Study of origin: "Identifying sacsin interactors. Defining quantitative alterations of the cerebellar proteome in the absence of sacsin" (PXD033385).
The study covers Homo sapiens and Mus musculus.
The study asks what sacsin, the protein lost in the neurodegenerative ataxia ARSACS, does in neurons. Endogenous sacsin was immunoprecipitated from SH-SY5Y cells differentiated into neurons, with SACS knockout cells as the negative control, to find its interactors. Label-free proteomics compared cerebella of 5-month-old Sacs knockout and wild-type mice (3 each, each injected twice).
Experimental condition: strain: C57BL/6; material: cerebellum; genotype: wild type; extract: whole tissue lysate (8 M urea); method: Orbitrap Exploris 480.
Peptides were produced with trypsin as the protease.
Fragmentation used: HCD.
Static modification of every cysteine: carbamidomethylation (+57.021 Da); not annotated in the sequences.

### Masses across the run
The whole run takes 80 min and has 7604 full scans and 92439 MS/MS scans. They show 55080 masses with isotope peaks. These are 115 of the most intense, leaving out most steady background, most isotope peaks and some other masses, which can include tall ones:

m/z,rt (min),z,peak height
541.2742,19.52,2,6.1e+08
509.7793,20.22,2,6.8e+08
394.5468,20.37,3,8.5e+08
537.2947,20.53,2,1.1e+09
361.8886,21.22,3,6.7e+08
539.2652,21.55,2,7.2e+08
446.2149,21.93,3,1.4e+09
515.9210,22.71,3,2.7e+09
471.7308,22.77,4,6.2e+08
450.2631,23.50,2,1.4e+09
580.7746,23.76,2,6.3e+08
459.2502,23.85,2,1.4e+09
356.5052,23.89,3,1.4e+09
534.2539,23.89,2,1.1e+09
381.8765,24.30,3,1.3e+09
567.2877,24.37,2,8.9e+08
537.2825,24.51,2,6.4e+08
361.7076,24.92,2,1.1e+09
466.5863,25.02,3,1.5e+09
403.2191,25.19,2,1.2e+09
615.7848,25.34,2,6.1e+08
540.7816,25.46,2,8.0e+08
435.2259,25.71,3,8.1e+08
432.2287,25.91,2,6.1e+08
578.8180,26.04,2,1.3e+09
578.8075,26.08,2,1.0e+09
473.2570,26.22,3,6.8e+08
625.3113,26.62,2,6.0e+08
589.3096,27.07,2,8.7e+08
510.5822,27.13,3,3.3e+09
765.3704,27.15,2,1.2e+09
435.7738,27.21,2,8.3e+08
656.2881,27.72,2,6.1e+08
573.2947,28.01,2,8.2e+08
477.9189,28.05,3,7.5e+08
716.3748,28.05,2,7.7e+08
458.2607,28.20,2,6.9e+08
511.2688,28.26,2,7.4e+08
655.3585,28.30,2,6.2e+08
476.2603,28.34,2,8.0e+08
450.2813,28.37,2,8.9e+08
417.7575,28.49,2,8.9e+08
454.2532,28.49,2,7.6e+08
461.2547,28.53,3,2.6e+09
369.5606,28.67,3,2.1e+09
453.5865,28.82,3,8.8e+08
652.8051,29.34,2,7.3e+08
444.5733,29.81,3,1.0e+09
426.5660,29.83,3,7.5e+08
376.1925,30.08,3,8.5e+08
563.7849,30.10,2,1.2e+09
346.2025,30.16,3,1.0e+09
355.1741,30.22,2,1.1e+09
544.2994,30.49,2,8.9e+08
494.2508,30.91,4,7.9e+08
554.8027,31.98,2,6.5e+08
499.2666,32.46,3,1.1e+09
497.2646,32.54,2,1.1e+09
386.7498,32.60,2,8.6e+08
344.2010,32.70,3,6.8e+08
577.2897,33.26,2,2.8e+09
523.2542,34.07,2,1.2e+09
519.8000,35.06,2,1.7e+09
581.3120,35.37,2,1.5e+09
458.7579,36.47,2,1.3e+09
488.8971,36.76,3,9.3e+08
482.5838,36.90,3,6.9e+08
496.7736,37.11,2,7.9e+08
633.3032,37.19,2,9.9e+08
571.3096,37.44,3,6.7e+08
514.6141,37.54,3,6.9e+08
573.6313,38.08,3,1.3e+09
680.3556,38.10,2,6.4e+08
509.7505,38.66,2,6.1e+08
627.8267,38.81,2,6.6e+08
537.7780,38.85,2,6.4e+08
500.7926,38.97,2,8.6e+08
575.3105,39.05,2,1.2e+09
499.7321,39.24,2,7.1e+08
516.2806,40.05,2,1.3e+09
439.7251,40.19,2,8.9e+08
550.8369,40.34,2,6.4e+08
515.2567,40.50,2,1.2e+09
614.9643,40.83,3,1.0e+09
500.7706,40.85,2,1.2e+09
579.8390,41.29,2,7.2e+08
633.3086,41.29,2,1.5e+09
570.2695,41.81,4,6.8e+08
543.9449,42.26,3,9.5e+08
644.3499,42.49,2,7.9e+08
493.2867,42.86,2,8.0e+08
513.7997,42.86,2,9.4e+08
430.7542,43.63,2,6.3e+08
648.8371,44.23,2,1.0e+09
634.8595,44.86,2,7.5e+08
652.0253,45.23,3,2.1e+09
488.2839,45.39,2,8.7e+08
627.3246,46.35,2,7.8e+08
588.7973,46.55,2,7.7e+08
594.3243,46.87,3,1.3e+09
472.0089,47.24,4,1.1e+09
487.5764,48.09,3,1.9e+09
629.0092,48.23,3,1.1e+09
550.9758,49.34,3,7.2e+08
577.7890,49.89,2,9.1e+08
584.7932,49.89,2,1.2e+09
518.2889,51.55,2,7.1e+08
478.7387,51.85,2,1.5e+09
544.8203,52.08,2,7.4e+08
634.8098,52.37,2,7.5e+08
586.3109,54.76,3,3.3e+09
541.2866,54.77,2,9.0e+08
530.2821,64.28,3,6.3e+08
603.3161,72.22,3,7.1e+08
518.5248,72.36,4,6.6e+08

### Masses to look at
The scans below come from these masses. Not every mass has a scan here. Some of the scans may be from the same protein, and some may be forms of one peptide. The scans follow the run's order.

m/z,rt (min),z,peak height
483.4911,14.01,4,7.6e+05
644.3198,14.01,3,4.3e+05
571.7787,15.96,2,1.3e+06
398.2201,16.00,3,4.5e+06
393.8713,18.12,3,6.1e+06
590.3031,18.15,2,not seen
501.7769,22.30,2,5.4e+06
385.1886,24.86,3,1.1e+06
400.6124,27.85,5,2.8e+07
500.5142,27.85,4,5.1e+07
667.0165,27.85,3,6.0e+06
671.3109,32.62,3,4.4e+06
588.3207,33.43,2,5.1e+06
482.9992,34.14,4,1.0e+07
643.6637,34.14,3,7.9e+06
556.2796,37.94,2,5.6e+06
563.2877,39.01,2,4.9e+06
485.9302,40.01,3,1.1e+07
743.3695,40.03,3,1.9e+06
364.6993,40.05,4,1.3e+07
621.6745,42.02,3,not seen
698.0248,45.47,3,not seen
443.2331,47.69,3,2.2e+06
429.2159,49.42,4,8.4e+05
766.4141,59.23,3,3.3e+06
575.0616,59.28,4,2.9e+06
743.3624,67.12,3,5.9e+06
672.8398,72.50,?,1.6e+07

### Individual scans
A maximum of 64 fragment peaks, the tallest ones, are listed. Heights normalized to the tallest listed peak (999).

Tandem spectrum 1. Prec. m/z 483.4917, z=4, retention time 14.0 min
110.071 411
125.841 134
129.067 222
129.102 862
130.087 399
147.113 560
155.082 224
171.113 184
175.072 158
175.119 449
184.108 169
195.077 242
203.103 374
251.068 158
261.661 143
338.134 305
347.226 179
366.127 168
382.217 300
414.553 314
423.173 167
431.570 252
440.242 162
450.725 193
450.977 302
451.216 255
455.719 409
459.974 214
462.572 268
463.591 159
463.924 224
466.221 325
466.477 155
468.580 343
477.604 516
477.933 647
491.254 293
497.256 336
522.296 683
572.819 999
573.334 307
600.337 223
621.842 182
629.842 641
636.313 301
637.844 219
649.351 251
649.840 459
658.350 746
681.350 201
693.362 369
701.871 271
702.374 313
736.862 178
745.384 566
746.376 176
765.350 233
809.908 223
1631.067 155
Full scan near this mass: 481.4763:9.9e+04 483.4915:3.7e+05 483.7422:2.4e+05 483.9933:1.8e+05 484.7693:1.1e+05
Candidates: {"NPTESSGNTGRPKEESLK": "very strong, 99%"}
Explained peaks: {"129.10": "y1-H2O", "130.09": "y1-NH3", "147.11": "y1", "175.07": "internal SS", "184.11": "a2", "195.08": "b2-NH3", "347.23": "y3", "382.22": "y10^3+", "497.26": "y14^3+", "522.30": "y9^2+", "572.82": "y10^2+", "629.84": "y11^2+", "649.35": "y12-H2O^2+", "649.84": "y12-NH3^2+", "658.35": "y12^2+", "693.36": "y13-NH3^2+", "701.87": "y13^2+", "702.37": "y13^2+ 13C", "736.86": "y14-NH3^2+", "745.38": "y14^2+", "809.91": "y15^2+"}

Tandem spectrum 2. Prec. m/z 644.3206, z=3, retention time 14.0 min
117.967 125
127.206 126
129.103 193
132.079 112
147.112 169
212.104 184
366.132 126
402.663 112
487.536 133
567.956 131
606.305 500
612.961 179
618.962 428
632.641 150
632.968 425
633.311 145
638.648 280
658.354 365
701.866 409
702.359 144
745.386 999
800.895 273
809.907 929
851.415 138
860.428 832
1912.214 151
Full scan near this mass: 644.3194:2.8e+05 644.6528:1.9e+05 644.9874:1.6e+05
The same neutral mass as scan 1, at another charge and at about the same time. Recurring here: that scan's y1, y12^2+, y13^2+, y14^2+ and y15^2+.
Candidates: {"NPTESSGNTGRPKEESLK": "strong, 90%"}
Explained peaks: {"129.10": "y1-H2O", "147.11": "y1", "212.10": "b2", "606.31": "y17^3+", "638.65": "precursor-NH3^3+", "658.35": "y12^2+", "701.87": "y13^2+", "745.39": "y14^2+", "800.90": "y15-H2O^2+", "809.91": "y15^2+", "860.43": "y16^2+"}

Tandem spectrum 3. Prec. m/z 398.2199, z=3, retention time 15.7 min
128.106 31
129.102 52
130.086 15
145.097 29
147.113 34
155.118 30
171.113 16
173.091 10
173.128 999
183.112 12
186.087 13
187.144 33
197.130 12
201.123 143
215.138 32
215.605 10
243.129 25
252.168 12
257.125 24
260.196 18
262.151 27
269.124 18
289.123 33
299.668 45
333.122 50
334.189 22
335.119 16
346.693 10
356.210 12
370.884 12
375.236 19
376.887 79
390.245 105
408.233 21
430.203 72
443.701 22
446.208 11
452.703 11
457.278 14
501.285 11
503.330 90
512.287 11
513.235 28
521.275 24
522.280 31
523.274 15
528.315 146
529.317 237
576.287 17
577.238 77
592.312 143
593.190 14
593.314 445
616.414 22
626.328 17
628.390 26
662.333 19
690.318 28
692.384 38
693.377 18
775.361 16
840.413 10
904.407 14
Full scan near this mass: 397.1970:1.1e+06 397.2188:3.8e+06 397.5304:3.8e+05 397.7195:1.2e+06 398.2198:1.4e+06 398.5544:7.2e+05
Candidates: {"ARSDM(ox)LLSRK": "strong, 90%"}
Explained peaks: {"129.10": "y1-H2O", "130.09": "y1-NH3", "147.11": "y1", "215.61": "b4^2+", "252.17": "y4^2+", "289.12": "b5^2+", "376.89": "precursor-CH4SO^3+", "390.25": "y3", "430.20": "b4", "503.33": "y4", "577.24": "b5", "616.41": "y5", "626.33": "b6-CH4SO", "690.32": "b6"}

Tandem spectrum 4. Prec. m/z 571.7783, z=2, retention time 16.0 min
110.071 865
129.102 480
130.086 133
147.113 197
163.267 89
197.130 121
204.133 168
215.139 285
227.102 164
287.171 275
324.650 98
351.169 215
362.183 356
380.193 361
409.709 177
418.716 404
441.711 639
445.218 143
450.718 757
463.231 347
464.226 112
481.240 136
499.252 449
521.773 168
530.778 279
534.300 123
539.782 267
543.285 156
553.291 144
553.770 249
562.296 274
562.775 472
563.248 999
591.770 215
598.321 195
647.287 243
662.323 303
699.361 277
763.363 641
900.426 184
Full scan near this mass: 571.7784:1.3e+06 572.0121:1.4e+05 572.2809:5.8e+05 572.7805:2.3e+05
Candidates: {"EIHTVPDM(ox)GK": "very strong, 99%"}
Explained peaks: {"110.07": "imm(H)", "129.10": "y1-H2O", "130.09": "y1-NH3", "147.11": "y1", "197.13": "internal VP", "204.13": "y2", "215.14": "a2", "287.17": "y3-CH4SO", "351.17": "y3", "362.18": "b3-H2O", "380.19": "b3", "418.72": "y8-CH4SO^2+", "441.71": "y8-H2O^2+", "450.72": "y8^2+", "463.23": "b4-H2O", "481.24": "b4", "499.25": "y5-CH4SO", "539.78": "precursor-CH4SO^2+", "562.30": "b5-H2O", "562.78": "precursor-H2O^2+", "563.25": "y5", "598.32": "y6-CH4SO", "662.32": "y6", "763.36": "y7", "900.43": "y8"}

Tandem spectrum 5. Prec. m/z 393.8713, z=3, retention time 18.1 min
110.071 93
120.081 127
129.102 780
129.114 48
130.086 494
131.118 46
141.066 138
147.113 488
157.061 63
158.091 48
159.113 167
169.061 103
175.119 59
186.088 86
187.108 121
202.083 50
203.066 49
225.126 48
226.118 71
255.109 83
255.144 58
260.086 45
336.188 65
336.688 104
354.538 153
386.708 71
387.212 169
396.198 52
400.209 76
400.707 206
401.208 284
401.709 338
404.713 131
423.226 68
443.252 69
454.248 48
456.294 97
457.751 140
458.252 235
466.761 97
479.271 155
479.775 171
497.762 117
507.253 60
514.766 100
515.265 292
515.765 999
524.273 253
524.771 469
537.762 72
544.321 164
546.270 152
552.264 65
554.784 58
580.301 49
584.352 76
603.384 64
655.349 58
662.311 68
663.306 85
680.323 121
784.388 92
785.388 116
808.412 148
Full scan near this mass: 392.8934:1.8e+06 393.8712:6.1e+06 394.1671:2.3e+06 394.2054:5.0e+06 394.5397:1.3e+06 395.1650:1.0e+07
Candidates: {"ANSVKQEFEK": "very strong, 99%"}
Explained peaks: {"120.08": "imm(F)", "129.10": "y1-H2O", "130.09": "y1-NH3", "147.11": "y1", "158.09": "a2", "169.06": "b2-NH3", "186.09": "b2", "255.11": "b3-H2O", "396.20": "y6-NH3^2+", "404.71": "y6^2+", "423.23": "y3", "454.25": "y7^2+", "497.76": "y8^2+", "546.27": "y9-NH3^2+", "552.26": "y4", "554.78": "y9^2+", "662.31": "y5-H2O", "680.32": "y5", "808.41": "y6"}

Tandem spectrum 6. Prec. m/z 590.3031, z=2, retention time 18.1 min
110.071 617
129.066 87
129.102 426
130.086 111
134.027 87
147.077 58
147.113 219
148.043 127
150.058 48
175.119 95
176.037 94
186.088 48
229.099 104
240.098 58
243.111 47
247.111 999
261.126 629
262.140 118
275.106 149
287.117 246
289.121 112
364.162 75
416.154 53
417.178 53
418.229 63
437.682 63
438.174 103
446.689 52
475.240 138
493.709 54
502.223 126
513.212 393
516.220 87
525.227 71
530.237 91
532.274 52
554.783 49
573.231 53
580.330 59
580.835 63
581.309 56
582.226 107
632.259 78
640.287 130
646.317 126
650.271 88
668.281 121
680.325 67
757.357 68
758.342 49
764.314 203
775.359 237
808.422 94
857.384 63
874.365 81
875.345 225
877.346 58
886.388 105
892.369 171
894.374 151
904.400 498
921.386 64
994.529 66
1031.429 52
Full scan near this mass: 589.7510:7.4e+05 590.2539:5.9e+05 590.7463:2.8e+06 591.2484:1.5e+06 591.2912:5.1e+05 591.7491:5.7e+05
Same neutral mass as scan 5, in a different charge state and at about the same time. Recurring here: scan 5's b2, y1, y5, y6 and y9^2+.
Candidates: {"ANSVKQEFEK": "strong, 90%"}
Explained peaks: {"129.10": "y1-H2O", "130.09": "y1-NH3", "147.11": "y1", "186.09": "b2", "554.78": "y9^2+", "581.31": "precursor-H2O^2+", "680.33": "y5", "808.42": "y6", "994.53": "y8"}

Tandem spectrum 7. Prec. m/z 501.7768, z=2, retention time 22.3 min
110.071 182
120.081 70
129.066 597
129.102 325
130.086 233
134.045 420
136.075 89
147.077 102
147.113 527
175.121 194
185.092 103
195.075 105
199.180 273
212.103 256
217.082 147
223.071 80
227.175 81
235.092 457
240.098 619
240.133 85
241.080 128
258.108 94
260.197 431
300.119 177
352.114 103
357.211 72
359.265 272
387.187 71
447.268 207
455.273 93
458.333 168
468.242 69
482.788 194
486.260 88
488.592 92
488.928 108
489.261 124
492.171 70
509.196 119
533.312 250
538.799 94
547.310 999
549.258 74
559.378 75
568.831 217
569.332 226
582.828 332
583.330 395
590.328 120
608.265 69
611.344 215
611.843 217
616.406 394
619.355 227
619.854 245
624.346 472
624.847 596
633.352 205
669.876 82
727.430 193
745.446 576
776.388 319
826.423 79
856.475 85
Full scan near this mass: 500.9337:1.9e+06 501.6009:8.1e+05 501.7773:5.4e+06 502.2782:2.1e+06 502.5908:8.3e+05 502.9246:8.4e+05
Candidates: {"EQEGTVVLK": "very strong, 99%"}
Explained peaks: {"129.10": "y1-H2O", "130.09": "y1-NH3", "147.11": "y1", "240.10": "b2-H2O", "241.08": "b2-NH3", "258.11": "b2", "260.20": "y2", "357.21": "internal GTVV", "359.27": "y3", "387.19": "internal EGTV", "458.33": "y4", "559.38": "y5", "616.41": "y6", "727.43": "y7-H2O", "745.45": "y7", "856.48": "y8-NH3"}

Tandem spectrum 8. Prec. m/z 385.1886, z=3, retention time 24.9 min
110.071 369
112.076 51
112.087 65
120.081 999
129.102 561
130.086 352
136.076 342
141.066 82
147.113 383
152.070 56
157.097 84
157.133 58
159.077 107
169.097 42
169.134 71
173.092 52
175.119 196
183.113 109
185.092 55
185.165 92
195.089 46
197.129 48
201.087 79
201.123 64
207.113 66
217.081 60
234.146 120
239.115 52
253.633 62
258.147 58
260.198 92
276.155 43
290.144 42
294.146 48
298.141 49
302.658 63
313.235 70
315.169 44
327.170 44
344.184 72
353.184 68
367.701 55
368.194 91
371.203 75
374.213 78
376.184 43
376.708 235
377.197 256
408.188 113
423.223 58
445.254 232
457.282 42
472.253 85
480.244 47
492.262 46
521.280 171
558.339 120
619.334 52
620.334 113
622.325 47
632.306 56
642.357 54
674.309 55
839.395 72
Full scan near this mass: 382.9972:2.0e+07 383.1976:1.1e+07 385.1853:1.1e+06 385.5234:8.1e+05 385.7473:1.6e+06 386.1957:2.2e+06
Candidates: {"KGEFET(-h2o)GFEK": "moderate, 65%", "KGEFE(-h2o)TGFEK": "very weak, 20%"}
The site of the modification is ambiguous.
Explained peaks for the first candidate: {"120.08": "imm(F)", "129.10": "y1-H2O", "130.09": "y1-NH3", "147.11": "y1", "169.10": "b2-NH3", "258.15": "y2-H2O", "276.16": "y2", "298.14": "b3-NH3", "315.17": "b3", "423.22": "y3", "480.24": "y4", "674.31": "b6", "839.40": "y7"}

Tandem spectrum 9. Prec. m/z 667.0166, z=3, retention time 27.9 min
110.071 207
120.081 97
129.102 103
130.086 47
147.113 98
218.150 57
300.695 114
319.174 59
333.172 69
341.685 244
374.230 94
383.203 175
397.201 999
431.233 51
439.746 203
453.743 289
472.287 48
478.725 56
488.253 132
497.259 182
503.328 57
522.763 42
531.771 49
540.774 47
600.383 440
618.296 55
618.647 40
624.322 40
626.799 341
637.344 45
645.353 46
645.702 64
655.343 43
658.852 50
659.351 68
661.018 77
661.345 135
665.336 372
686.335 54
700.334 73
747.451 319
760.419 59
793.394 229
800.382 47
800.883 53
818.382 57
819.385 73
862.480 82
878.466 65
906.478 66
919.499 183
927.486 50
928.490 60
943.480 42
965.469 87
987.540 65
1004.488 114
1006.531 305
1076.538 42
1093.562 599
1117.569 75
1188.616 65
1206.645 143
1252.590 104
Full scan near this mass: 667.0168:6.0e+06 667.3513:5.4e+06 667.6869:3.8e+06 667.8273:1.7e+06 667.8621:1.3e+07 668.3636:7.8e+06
Candidates: {"IEREHQISSGDFPSLRK": "very strong, 99%"}
Explained peaks: {"110.07": "imm(H)", "120.08": "imm(F)", "129.10": "y1-H2O", "130.09": "y1-NH3", "147.11": "y1", "300.70": "y5^2+", "333.17": "b5^2+", "374.23": "y6^2+", "397.20": "b6^2+", "453.74": "b7^2+", "488.25": "b8-H2O^2+", "497.26": "b8^2+", "503.33": "y4", "531.77": "b9-H2O^2+", "540.77": "b9^2+", "600.38": "y5", "626.80": "b11^2+", "637.34": "a5", "658.85": "y12-H2O^2+", "659.35": "y12-H2O^2+ 13C", "661.02": "precursor-H2O^3+", "661.35": "precursor-NH3^3+", "665.34": "b5", "700.33": "b12^2+", "747.45": "y6", "793.39": "b6", "862.48": "y7", "906.48": "b7", "919.50": "y8", "943.48": "y16^2+", "1006.53": "y9", "1076.54": "y10-NH3", "1093.56": "y10", "1206.65": "y11", "1252.59": "b11"}

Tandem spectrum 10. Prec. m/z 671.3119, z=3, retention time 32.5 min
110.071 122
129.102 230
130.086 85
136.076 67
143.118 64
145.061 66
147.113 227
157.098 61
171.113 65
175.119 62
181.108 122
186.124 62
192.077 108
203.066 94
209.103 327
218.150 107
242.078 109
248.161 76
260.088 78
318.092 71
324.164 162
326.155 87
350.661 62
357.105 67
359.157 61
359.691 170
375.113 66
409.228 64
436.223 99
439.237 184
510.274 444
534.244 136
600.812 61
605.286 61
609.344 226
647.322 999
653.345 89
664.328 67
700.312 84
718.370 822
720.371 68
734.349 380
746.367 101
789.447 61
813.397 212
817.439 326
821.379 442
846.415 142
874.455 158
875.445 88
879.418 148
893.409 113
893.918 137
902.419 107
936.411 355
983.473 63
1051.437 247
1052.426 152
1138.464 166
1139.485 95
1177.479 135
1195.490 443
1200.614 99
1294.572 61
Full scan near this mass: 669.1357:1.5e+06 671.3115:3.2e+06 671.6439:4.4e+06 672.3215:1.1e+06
Candidates: {"AHPPMIAVGSDDSSPNSMAK": "very strong, 99%"}
Explained peaks: {"110.07": "imm(H)", "129.10": "y1-H2O", "130.09": "y1-NH3", "143.12": "internal AV-CO", "145.06": "internal GS", "147.11": "y1", "157.10": "internal VG", "171.11": "internal AV", "181.11": "a2", "203.07": "internal SD", "209.10": "b2", "218.15": "y2", "242.08": "internal GSD-H2O", "260.09": "internal GSD", "318.09": "internal SDD", "324.16": "y6^2+", "326.16": "internal PPM", "359.16": "internal VGSD", "359.69": "b7^2+", "375.11": "internal GSDD", "409.23": "b8^2+", "436.22": "y4", "439.24": "internal PPMI", "510.27": "internal PPMIA", "534.24": "b5", "609.34": "internal PPMIAV", "718.37": "b7", "734.35": "y7", "789.45": "a8", "817.44": "b8", "821.38": "y8", "874.46": "b9", "893.41": "y18-H2O^2+", "893.92": "y18-H2O^2+ 13C", "902.42": "y18^2+", "936.41": "y9", "1051.44": "y10", "1138.46": "y11", "1177.48": "y12-H2O", "1195.49": "y12", "1294.57": "y13"}

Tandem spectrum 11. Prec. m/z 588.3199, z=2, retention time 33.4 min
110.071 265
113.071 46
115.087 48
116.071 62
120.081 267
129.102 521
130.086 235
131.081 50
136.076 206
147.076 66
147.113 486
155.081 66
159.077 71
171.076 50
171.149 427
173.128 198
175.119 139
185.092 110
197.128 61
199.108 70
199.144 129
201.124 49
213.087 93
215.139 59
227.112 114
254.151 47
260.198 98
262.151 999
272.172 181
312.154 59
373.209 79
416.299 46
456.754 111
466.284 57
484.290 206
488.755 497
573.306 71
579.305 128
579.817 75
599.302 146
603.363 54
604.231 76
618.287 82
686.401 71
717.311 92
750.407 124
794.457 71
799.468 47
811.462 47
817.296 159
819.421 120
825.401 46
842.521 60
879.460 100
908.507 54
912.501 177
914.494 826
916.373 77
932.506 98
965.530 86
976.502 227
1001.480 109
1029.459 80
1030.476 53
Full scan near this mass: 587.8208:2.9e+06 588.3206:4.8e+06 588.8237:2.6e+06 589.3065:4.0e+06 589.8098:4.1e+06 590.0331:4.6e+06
Candidates: {"SRISEIIDSR": "strong, 90%", "VVPEM(ox)TEILK picked at isotope +1": "very weak, 5%"}
The evidence is split between these peptides.
Explained peaks for the first candidate: {"175.12": "y1", "227.11": "b2-NH3", "262.15": "y2", "799.47": "b7", "819.42": "y7", "914.49": "b8", "932.51": "y8"}
Probable co-eluting peptide: DPGPVIPEPEK (2+, m/z 589.31): y1 147.11, b2 213.09, y3 373.21, y5 599.30, y8 908.51, y9 965.53

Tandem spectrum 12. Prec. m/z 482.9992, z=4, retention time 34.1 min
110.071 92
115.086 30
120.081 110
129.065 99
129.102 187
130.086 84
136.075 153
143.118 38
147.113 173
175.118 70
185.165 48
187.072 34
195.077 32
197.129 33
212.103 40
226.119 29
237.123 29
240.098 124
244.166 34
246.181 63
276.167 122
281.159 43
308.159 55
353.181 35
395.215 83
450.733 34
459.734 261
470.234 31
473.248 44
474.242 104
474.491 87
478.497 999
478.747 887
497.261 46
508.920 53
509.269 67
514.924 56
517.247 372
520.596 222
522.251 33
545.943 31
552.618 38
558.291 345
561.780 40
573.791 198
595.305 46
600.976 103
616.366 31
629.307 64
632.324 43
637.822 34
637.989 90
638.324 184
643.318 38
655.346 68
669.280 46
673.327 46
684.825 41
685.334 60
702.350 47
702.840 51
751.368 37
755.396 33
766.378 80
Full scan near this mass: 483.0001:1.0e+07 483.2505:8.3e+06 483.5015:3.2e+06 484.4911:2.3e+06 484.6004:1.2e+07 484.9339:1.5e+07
Candidates: {"QQLREQLDEVERETR": "very strong, 99%"}
Explained peaks: {"175.12": "y1", "240.10": "b2-NH3", "276.17": "y2", "281.16": "y4^2+", "353.18": "b3-NH3", "395.22": "y6^2+", "450.73": "y7-H2O^2+", "459.73": "y7^2+", "478.50": "precursor-H2O^4+", "478.75": "precursor-NH3^4+", "497.26": "b8-H2O^2+", "517.25": "y8^2+", "520.60": "y12^3+", "558.29": "y13^3+", "561.78": "b9-H2O^2+", "573.79": "y9^2+", "600.98": "y14^3+", "629.31": "y10-NH3^2+", "637.82": "y10^2+", "638.32": "b5-NH3", "655.35": "b5", "673.33": "y5-NH3", "702.35": "y11^2+", "766.38": "b6-NH3"}

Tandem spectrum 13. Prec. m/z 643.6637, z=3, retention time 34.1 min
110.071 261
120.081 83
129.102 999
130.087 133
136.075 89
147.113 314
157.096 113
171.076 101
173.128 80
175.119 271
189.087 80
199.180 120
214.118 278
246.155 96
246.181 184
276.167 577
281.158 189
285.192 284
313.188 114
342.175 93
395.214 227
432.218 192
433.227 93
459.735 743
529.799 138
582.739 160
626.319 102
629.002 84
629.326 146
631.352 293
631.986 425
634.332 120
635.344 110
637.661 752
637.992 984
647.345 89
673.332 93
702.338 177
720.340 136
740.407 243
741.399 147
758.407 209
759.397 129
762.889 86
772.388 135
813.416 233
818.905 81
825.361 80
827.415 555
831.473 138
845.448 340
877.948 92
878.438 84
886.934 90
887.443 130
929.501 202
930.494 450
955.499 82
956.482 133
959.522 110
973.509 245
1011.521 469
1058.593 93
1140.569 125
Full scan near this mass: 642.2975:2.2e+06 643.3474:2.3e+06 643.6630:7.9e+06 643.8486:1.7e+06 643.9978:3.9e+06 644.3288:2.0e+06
The same neutral mass as scan 12, at another charge and at about the same time. The peaks in common include that scan's y1, y2, y4^2+, y6^2+, y7^2+ and y11^2+.
Candidates: {"QQLREQLDEVERETR": "very strong, 99%"}
Explained peaks: {"175.12": "y1", "276.17": "y2", "281.16": "y4^2+", "395.21": "y6^2+", "459.74": "y7^2+", "637.66": "precursor-H2O^3+", "637.99": "precursor-NH3^3+", "673.33": "y5-NH3", "702.34": "y11^2+", "762.89": "b12^2+", "772.39": "y6-NH3", "818.91": "b13-NH3^2+", "827.42": "b13^2+", "1011.52": "b8", "1140.57": "b9"}

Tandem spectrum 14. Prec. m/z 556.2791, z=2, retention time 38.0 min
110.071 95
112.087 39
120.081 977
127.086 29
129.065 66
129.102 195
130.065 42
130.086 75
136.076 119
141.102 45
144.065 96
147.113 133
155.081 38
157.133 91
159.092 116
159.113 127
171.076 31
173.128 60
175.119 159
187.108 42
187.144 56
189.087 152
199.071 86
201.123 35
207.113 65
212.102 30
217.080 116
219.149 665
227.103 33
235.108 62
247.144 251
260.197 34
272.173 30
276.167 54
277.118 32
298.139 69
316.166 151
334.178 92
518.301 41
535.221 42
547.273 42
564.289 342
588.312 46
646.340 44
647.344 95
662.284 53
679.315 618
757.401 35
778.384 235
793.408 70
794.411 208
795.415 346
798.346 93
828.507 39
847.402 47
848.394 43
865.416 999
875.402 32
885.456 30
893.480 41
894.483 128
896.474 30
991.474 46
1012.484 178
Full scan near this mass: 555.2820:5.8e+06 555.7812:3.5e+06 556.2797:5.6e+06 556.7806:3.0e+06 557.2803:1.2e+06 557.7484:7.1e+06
Candidates: {"VFSVN(deam)NFQR": "very strong, 98%"}
Explained peaks: {"112.09": "imm(R-NH3)", "120.08": "imm(F)", "159.11": "internal SV-CO", "175.12": "y1", "187.11": "internal SV", "207.11": "internal FS-CO", "219.15": "a2", "235.11": "internal FS", "247.14": "b2", "316.17": "b3-H2O", "334.18": "b3", "547.27": "precursor-H2O^2+", "564.29": "y4", "662.28": "y5-NH3", "679.32": "y5", "778.38": "y6", "847.40": "y7-H2O", "848.39": "y7-NH3", "865.42": "y7", "1012.48": "y8"}

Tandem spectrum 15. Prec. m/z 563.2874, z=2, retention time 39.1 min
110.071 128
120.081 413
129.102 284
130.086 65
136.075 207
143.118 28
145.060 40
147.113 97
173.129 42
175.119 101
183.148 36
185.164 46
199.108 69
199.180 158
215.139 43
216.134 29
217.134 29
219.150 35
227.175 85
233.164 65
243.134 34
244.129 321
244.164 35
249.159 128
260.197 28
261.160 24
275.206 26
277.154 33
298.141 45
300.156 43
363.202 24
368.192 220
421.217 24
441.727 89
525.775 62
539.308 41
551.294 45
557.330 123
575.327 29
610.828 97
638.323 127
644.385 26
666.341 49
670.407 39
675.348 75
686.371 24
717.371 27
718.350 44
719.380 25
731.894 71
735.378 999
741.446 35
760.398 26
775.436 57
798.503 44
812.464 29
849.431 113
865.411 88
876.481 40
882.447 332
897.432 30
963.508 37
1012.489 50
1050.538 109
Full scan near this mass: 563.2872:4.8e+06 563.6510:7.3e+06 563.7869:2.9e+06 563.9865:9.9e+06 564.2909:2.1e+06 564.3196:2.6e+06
Candidates: {"SGVFPSNYVR": "very strong, 99%"}
Explained peaks: {"120.08": "imm(F)", "136.08": "imm(Y)", "145.06": "b2", "175.12": "y1", "216.13": "a3", "244.13": "b3", "368.19": "y6^2+", "441.73": "y7^2+", "551.29": "y4", "638.32": "y5", "717.37": "y6-H2O", "718.35": "y6-NH3", "735.38": "y6", "865.41": "y7-NH3", "882.45": "y7", "963.51": "y8-H2O"}
Probable co-eluting peptide: LLLEGISSTHVNHLR (3+, m/z 563.65): b2 227.18, y4 539.31, y6 775.44, y7 876.48, y9 1050.54

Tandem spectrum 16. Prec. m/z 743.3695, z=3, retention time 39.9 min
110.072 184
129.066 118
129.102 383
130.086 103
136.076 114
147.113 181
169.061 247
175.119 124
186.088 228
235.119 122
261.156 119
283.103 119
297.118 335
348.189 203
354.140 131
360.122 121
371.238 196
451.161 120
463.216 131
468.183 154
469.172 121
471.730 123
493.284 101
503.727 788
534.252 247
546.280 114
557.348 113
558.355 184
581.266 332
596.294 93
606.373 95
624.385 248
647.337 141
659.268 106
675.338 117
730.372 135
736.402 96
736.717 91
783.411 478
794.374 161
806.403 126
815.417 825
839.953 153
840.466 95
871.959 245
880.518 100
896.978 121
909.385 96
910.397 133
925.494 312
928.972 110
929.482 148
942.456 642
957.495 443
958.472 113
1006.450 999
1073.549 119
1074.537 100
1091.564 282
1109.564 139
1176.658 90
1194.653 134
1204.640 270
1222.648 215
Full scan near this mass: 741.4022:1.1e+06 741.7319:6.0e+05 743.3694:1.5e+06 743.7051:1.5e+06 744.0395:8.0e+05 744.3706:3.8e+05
Candidates: {"EGQGNLPVRGTIPDM(ox)IADSNK": "very strong, 99%"}
Explained peaks: {"129.10": "y1-H2O", "130.09": "y1-NH3", "147.11": "y1", "169.06": "b2-H2O", "186.09": "internal GQ", "261.16": "y2", "297.12": "b3-H2O", "348.19": "y3", "354.14": "b4-H2O", "360.12": "internal PDM(ox)", "463.22": "y4", "468.18": "b5-H2O", "469.17": "b5-NH3", "471.73": "y9-CH4SO^2+", "503.73": "y9^2+", "534.25": "y5", "546.28": "b11-H2O^2+", "581.27": "b6-H2O", "624.39": "internal PVRGTI", "647.34": "y6", "659.27": "internal PDM(ox)IAD", "730.37": "y7-CH4SO", "794.37": "y7", "806.40": "y15-H2O^2+", "815.42": "y15^2+", "871.96": "y16^2+", "896.98": "y17-CH4SO^2+", "909.39": "y8", "925.49": "y18-CH4SO^2+", "928.97": "y17^2+", "942.46": "y9-CH4SO", "957.50": "y18^2+", "1006.45": "y9", "1091.56": "b11-H2O", "1109.56": "b11", "1194.65": "a12", "1204.64": "b12-H2O", "1222.65": "b12"}

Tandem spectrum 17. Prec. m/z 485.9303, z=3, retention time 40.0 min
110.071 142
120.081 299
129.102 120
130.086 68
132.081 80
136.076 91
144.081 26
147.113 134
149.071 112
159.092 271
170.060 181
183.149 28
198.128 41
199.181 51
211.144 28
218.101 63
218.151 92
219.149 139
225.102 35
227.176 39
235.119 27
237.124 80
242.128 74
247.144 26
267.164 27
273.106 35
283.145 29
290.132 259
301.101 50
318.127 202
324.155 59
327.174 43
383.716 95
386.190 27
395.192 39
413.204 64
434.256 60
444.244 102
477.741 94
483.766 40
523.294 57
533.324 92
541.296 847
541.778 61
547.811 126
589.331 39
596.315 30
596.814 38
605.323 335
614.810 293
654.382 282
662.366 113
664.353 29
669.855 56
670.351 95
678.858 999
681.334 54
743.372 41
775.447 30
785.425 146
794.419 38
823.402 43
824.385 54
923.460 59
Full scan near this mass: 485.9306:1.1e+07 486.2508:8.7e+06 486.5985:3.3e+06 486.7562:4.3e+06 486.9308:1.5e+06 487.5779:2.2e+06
Candidates: {"VFDRYLEVMRK": "very strong, 99%"}
Explained peaks: {"120.08": "imm(F)", "129.10": "y1-H2O", "130.09": "y1-NH3", "136.08": "imm(Y)", "147.11": "y1", "219.15": "a2", "247.14": "b2", "267.16": "y4^2+", "434.26": "y3", "533.32": "y4", "547.81": "y8^2+", "596.32": "y9-H2O^2+", "596.81": "y9-NH3^2+", "605.32": "y9^2+", "662.37": "y5", "669.86": "y10-H2O^2+", "670.35": "y10-NH3^2+", "678.86": "y10^2+", "681.33": "b5", "775.45": "y6", "794.42": "b6", "923.46": "b7"}
Probable co-eluting peptide: WMIPPEAK (2+, m/z 486.25): y2 218.15, b2 318.13, y4 444.24, y5 541.30, y6 654.38, y7 785.43

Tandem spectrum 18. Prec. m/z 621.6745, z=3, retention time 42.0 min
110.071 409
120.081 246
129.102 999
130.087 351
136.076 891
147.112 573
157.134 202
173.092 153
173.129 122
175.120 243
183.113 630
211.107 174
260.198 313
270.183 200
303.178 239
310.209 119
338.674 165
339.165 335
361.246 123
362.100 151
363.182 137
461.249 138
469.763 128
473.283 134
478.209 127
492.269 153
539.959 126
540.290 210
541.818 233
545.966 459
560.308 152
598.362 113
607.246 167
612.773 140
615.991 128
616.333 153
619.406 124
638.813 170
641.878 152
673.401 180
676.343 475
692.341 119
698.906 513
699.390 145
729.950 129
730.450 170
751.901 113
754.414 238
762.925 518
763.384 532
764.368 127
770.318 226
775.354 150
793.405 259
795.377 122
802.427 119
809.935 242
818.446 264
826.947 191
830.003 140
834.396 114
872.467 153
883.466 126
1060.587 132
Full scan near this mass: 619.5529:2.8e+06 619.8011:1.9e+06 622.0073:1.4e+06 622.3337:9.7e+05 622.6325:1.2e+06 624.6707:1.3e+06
Candidates: {"(pyro)-QVQQNSLHRDSLLTLK": "very strong, 99%"}
Explained peaks: {"110.07": "imm(H)", "129.10": "y1-H2O", "130.09": "y1-NH3", "147.11": "y1", "183.11": "a2", "211.11": "b2", "260.20": "y2", "339.17": "b3", "361.25": "y3", "473.28": "y8^2+", "541.82": "y9^2+", "598.36": "y10^2+", "615.99": "precursor-NH3^3+", "638.81": "b11^2+", "641.88": "y11^2+", "698.91": "y12^2+", "751.90": "b13^2+", "754.41": "y13-NH3^2+", "762.93": "y13^2+", "763.38": "b7-H2O", "764.37": "b7-NH3", "793.41": "b14-H2O^2+", "802.43": "b14^2+", "818.45": "y14-NH3^2+", "826.95": "y14^2+"}

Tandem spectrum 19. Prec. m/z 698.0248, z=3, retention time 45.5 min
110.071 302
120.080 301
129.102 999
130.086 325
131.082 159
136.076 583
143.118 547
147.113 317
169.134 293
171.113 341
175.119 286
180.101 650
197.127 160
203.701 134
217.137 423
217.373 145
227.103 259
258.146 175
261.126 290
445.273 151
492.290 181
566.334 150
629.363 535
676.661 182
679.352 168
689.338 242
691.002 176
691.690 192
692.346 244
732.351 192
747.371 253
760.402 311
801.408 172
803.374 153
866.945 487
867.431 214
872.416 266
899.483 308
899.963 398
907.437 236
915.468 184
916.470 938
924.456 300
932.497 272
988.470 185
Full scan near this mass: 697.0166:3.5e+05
Candidates: {"LM(ox)VMVRQEESLMPSQAVK": "strong, 90%"}
Explained peaks: {"129.10": "y1-H2O", "130.09": "y1-NH3", "147.11": "y1", "197.13": "b2-CH4SO", "258.15": "y5-NH3^2+", "261.13": "b2", "445.27": "y4", "629.36": "y6", "692.35": "precursor-NH3^3+", "732.35": "b12^2+", "760.40": "y7", "801.41": "y14^2+", "866.95": "y15^2+", "916.47": "y16^2+"}

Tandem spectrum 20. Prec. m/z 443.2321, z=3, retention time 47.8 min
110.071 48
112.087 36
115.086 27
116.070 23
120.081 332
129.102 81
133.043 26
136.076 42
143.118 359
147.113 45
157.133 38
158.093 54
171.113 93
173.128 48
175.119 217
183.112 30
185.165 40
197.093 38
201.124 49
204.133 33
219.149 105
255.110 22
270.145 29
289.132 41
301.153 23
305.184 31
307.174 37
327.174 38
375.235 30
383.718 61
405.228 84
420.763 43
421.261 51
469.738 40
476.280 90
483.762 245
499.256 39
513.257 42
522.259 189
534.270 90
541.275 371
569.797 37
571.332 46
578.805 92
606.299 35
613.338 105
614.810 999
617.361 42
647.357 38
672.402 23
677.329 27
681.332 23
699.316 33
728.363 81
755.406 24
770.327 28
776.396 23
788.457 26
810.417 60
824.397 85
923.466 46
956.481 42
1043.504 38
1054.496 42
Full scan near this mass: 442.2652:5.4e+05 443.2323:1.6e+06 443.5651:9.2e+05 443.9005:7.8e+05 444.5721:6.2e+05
Relative to scan 17, this peptide measures about 128.09 Da lighter. Recurring here: scan 17's b5 and b7. Shifted by that mass, divided by the ion's charge: that scan's y4 to 405.23 (y3 here), y5 to 534.27 (y4 here), y6 to 647.36 (y5 here), y8^2+ to 483.76 (y7^2+ here), y9^2+ to 541.28 (y8^2+ here).
Candidates: {"VFDRYLEVMR": "very strong, 99%"}
Explained peaks: {"112.09": "imm(R-NH3)", "120.08": "imm(F)", "136.08": "imm(Y)", "158.09": "y1-NH3", "175.12": "y1", "219.15": "a2", "289.13": "y2-NH3", "405.23": "y3", "483.76": "y7^2+", "534.27": "y4", "541.28": "y8^2+", "606.30": "y9-NH3^2+", "614.81": "y9^2+", "647.36": "y5", "681.33": "b5", "810.42": "y6", "923.47": "b7"}

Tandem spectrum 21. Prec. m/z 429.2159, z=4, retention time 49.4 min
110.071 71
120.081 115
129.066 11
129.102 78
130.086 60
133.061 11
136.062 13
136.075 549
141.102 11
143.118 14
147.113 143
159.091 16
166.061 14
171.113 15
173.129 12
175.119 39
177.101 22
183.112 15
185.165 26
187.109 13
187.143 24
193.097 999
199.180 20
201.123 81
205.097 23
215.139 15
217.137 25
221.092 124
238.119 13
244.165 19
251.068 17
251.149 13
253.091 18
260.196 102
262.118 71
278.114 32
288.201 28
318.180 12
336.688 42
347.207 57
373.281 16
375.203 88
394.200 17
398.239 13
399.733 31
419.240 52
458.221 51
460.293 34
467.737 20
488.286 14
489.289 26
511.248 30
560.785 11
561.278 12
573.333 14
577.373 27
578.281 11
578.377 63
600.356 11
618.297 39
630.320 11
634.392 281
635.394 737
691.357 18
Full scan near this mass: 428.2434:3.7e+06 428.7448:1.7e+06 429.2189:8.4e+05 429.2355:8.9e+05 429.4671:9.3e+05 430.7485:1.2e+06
Candidates: {"DLIHDVSFDFHGRR": "strong, 90%"}
Explained peaks: {"110.07": "imm(H)", "120.08": "imm(F)", "130.09": "y3^3+", "175.12": "y1", "201.12": "a2", "336.69": "y5^2+", "394.20": "y6^2+", "458.22": "y11^3+", "467.74": "y7^2+", "511.25": "y8^2+", "560.79": "y9^2+", "618.30": "y10^2+"}
Probable co-eluting peptide: GYGFGLIK (2+, m/z 427.74): y1 147.11, b2 221.09, y2 260.20, b3 278.11, y3 373.28, y5 577.37, y6 634.39

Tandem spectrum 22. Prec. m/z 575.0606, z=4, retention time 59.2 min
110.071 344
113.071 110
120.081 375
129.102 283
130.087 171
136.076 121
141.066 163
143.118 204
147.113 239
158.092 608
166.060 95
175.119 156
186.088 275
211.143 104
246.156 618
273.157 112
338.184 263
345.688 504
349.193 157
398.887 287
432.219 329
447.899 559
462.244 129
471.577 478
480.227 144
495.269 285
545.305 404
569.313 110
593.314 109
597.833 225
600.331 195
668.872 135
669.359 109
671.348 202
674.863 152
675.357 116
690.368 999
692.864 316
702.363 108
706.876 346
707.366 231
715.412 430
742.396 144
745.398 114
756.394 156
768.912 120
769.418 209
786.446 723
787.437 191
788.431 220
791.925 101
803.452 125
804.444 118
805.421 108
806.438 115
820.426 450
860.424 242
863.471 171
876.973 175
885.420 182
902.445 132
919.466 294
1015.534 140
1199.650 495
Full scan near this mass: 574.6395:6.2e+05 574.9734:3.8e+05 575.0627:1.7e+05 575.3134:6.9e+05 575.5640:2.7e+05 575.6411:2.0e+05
Candidates: {"RLFNVDRHVGM(ox)AVAGLLADAR": "very strong, 99%"}
Explained peaks: {"110.07": "imm(H)", "120.08": "imm(F)", "158.09": "y1-NH3", "175.12": "y1", "246.16": "y2", "273.16": "y5^2+", "398.89": "b10^3+", "432.22": "y4", "447.90": "b11^3+", "471.58": "b12^3+", "545.31": "y5", "569.31": "b9^2+", "597.83": "b10^2+", "671.35": "b11^2+", "690.37": "y14-NH3^2+", "706.88": "b12^2+", "715.41": "y7", "745.40": "b6", "756.39": "b13^2+", "769.42": "y8-NH3", "786.45": "y8", "791.93": "b14^2+", "820.43": "b15^2+", "876.97": "b16^2+"}
Probable co-eluting peptide: NATVHPGLELPLMMAK (3+, m/z 574.64): y1 147.11, b2 186.09, y3 349.19, y5 593.31, y7 803.45, b9 919.47, y11 1199.65

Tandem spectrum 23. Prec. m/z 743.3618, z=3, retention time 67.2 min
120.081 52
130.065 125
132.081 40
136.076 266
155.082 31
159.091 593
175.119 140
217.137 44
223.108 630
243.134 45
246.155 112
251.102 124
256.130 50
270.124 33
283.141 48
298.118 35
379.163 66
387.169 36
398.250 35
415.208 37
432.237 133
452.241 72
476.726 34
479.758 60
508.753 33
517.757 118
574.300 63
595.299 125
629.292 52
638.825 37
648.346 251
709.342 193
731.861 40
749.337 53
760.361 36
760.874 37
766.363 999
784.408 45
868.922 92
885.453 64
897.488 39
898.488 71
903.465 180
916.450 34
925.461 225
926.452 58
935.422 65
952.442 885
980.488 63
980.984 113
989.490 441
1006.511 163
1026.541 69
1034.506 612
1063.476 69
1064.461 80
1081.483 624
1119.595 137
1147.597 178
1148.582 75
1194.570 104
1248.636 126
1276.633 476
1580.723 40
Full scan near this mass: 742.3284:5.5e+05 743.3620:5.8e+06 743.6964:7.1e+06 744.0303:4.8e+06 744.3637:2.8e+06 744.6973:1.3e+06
Candidates: {"SYQLRPGTMIEWGNYWAR": "very strong, 99%"}
Explained peaks: {"136.08": "imm(Y)", "155.08": "internal PG", "159.09": "imm(W)", "175.12": "y1", "223.11": "a2", "243.13": "internal IE", "246.16": "y2", "251.10": "b2", "256.13": "internal PGT", "379.16": "b3", "387.17": "internal PGTM", "398.25": "internal QLR", "415.21": "y3-NH3", "432.24": "y3", "452.24": "b8^2+", "476.73": "y7^2+", "508.75": "b9-H2O^2+", "517.76": "b9^2+", "574.30": "b10^2+", "595.30": "y4", "629.29": "internal PGTMIE", "638.83": "b11^2+", "648.35": "b5", "709.34": "y5", "731.86": "b12^2+", "749.34": "y6-NH3", "766.36": "y6", "784.41": "b7-H2O", "868.92": "y14^2+", "885.45": "b8-H2O", "903.47": "b8", "916.45": "y15-H2O^2+", "925.46": "y15^2+", "935.42": "y7-NH3", "952.44": "y7", "980.49": "y16-H2O^2+", "980.98": "y16-NH3^2+", "989.49": "y16^2+", "1006.51": "a9", "1034.51": "b9", "1063.48": "y8-H2O", "1064.46": "y8-NH3", "1081.48": "y8", "1119.60": "a10", "1147.60": "b10", "1194.57": "y9", "1248.64": "a11", "1276.63": "b11", "1580.72": "y13"}

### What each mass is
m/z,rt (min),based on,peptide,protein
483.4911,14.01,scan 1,NPTESSGNTGRPKEESLK,Gpr158
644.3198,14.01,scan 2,NPTESSGNTGRPKEESLK,Gpr158
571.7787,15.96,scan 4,EIHTVPDM(ox)GK,Ptpa
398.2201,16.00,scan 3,ARSDM(ox)LLSRK,Nipsnap2
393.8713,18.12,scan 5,ANSVKQEFEK,Cand1
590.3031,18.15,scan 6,ANSVKQEFEK,Cand1
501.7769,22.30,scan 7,EQEGTVVLK,Itsn1
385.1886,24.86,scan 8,KGEFET(-h2o)GFEK (site uncertain),Gspt1 (or a close relative)
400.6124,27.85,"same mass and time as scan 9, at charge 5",IEREHQISSGDFPSLRK,Ehd1
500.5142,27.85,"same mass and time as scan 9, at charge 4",IEREHQISSGDFPSLRK,Ehd1
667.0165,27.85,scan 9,IEREHQISSGDFPSLRK,Ehd1
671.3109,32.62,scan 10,AHPPMIAVGSDDSSPNSMAK,Seh1l
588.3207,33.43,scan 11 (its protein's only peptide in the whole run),SRISEIIDSR,Pik3r1 (rests on one peptide)
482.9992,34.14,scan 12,QQLREQLDEVERETR,Itsn1
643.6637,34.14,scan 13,QQLREQLDEVERETR,Itsn1
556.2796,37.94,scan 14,VFSVN(deam)NFQR,Gpr158
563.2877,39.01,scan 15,SGVFPSNYVR,Itsn1
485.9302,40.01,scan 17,VFDRYLEVMRK,Ptpa
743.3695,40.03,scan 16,EGQGNLPVRGTIPDM(ox)IADSNK,Nae1
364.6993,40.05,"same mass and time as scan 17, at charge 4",VFDRYLEVMRK,Ptpa
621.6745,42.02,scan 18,(pyro)-QVQQNSLHRDSLLTLK,Itsn1
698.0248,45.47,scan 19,LM(ox)VMVRQEESLMPSQAVK,Ehd1
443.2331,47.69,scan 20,VFDRYLEVMR,Ptpa
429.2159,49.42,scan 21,DLIHDVSFDFHGRR,Seh1l
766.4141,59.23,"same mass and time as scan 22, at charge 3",RLFNVDRHVGM(ox)AVAGLLADAR,Psma3
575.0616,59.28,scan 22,RLFNVDRHVGM(ox)AVAGLLADAR,Psma3
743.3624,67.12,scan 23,SYQLRPGTMIEWGNYWAR,Nipsnap2
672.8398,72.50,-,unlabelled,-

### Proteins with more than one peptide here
- Scans 1, 2 and 14: 2 peptides of Metabotropic glycine receptor (Gpr158, Q8C419). These scans cover residues 363-371 and 791-808 of its 1200 residues.
- Scans 3 and 23: 2 peptides of Protein NipSnap homolog 2 (Nipsnap2, O55126). These scans cover residues 151-160 and 186-203 of its 281 residues.
- Scans 4, 17 and 20: 3 peptides of Serine/threonine-protein phosphatase 2A activator (Ptpa, P58389). These scans cover residues 29-38 and 184-194 of its 323 residues.
- Scans 7, 12, 13, 15 and 18: 4 peptides of Intersectin-1 (Itsn1, Q9Z0R4). These scans cover residues 463-471, 553-568, 579-593 and 1040-1049 of its 1714 residues.
- Scans 9 and 19: 2 peptides of EH domain-containing protein 1 (Ehd1, Q9WVK4). These scans cover residues 342-358 and 393-410 of its 534 residues.
- Scans 10 and 21: 2 peptides of Nucleoporin SEH1 (Seh1l, Q8R2U0). These scans cover residues 13-26 and 177-196 of its 360 residues.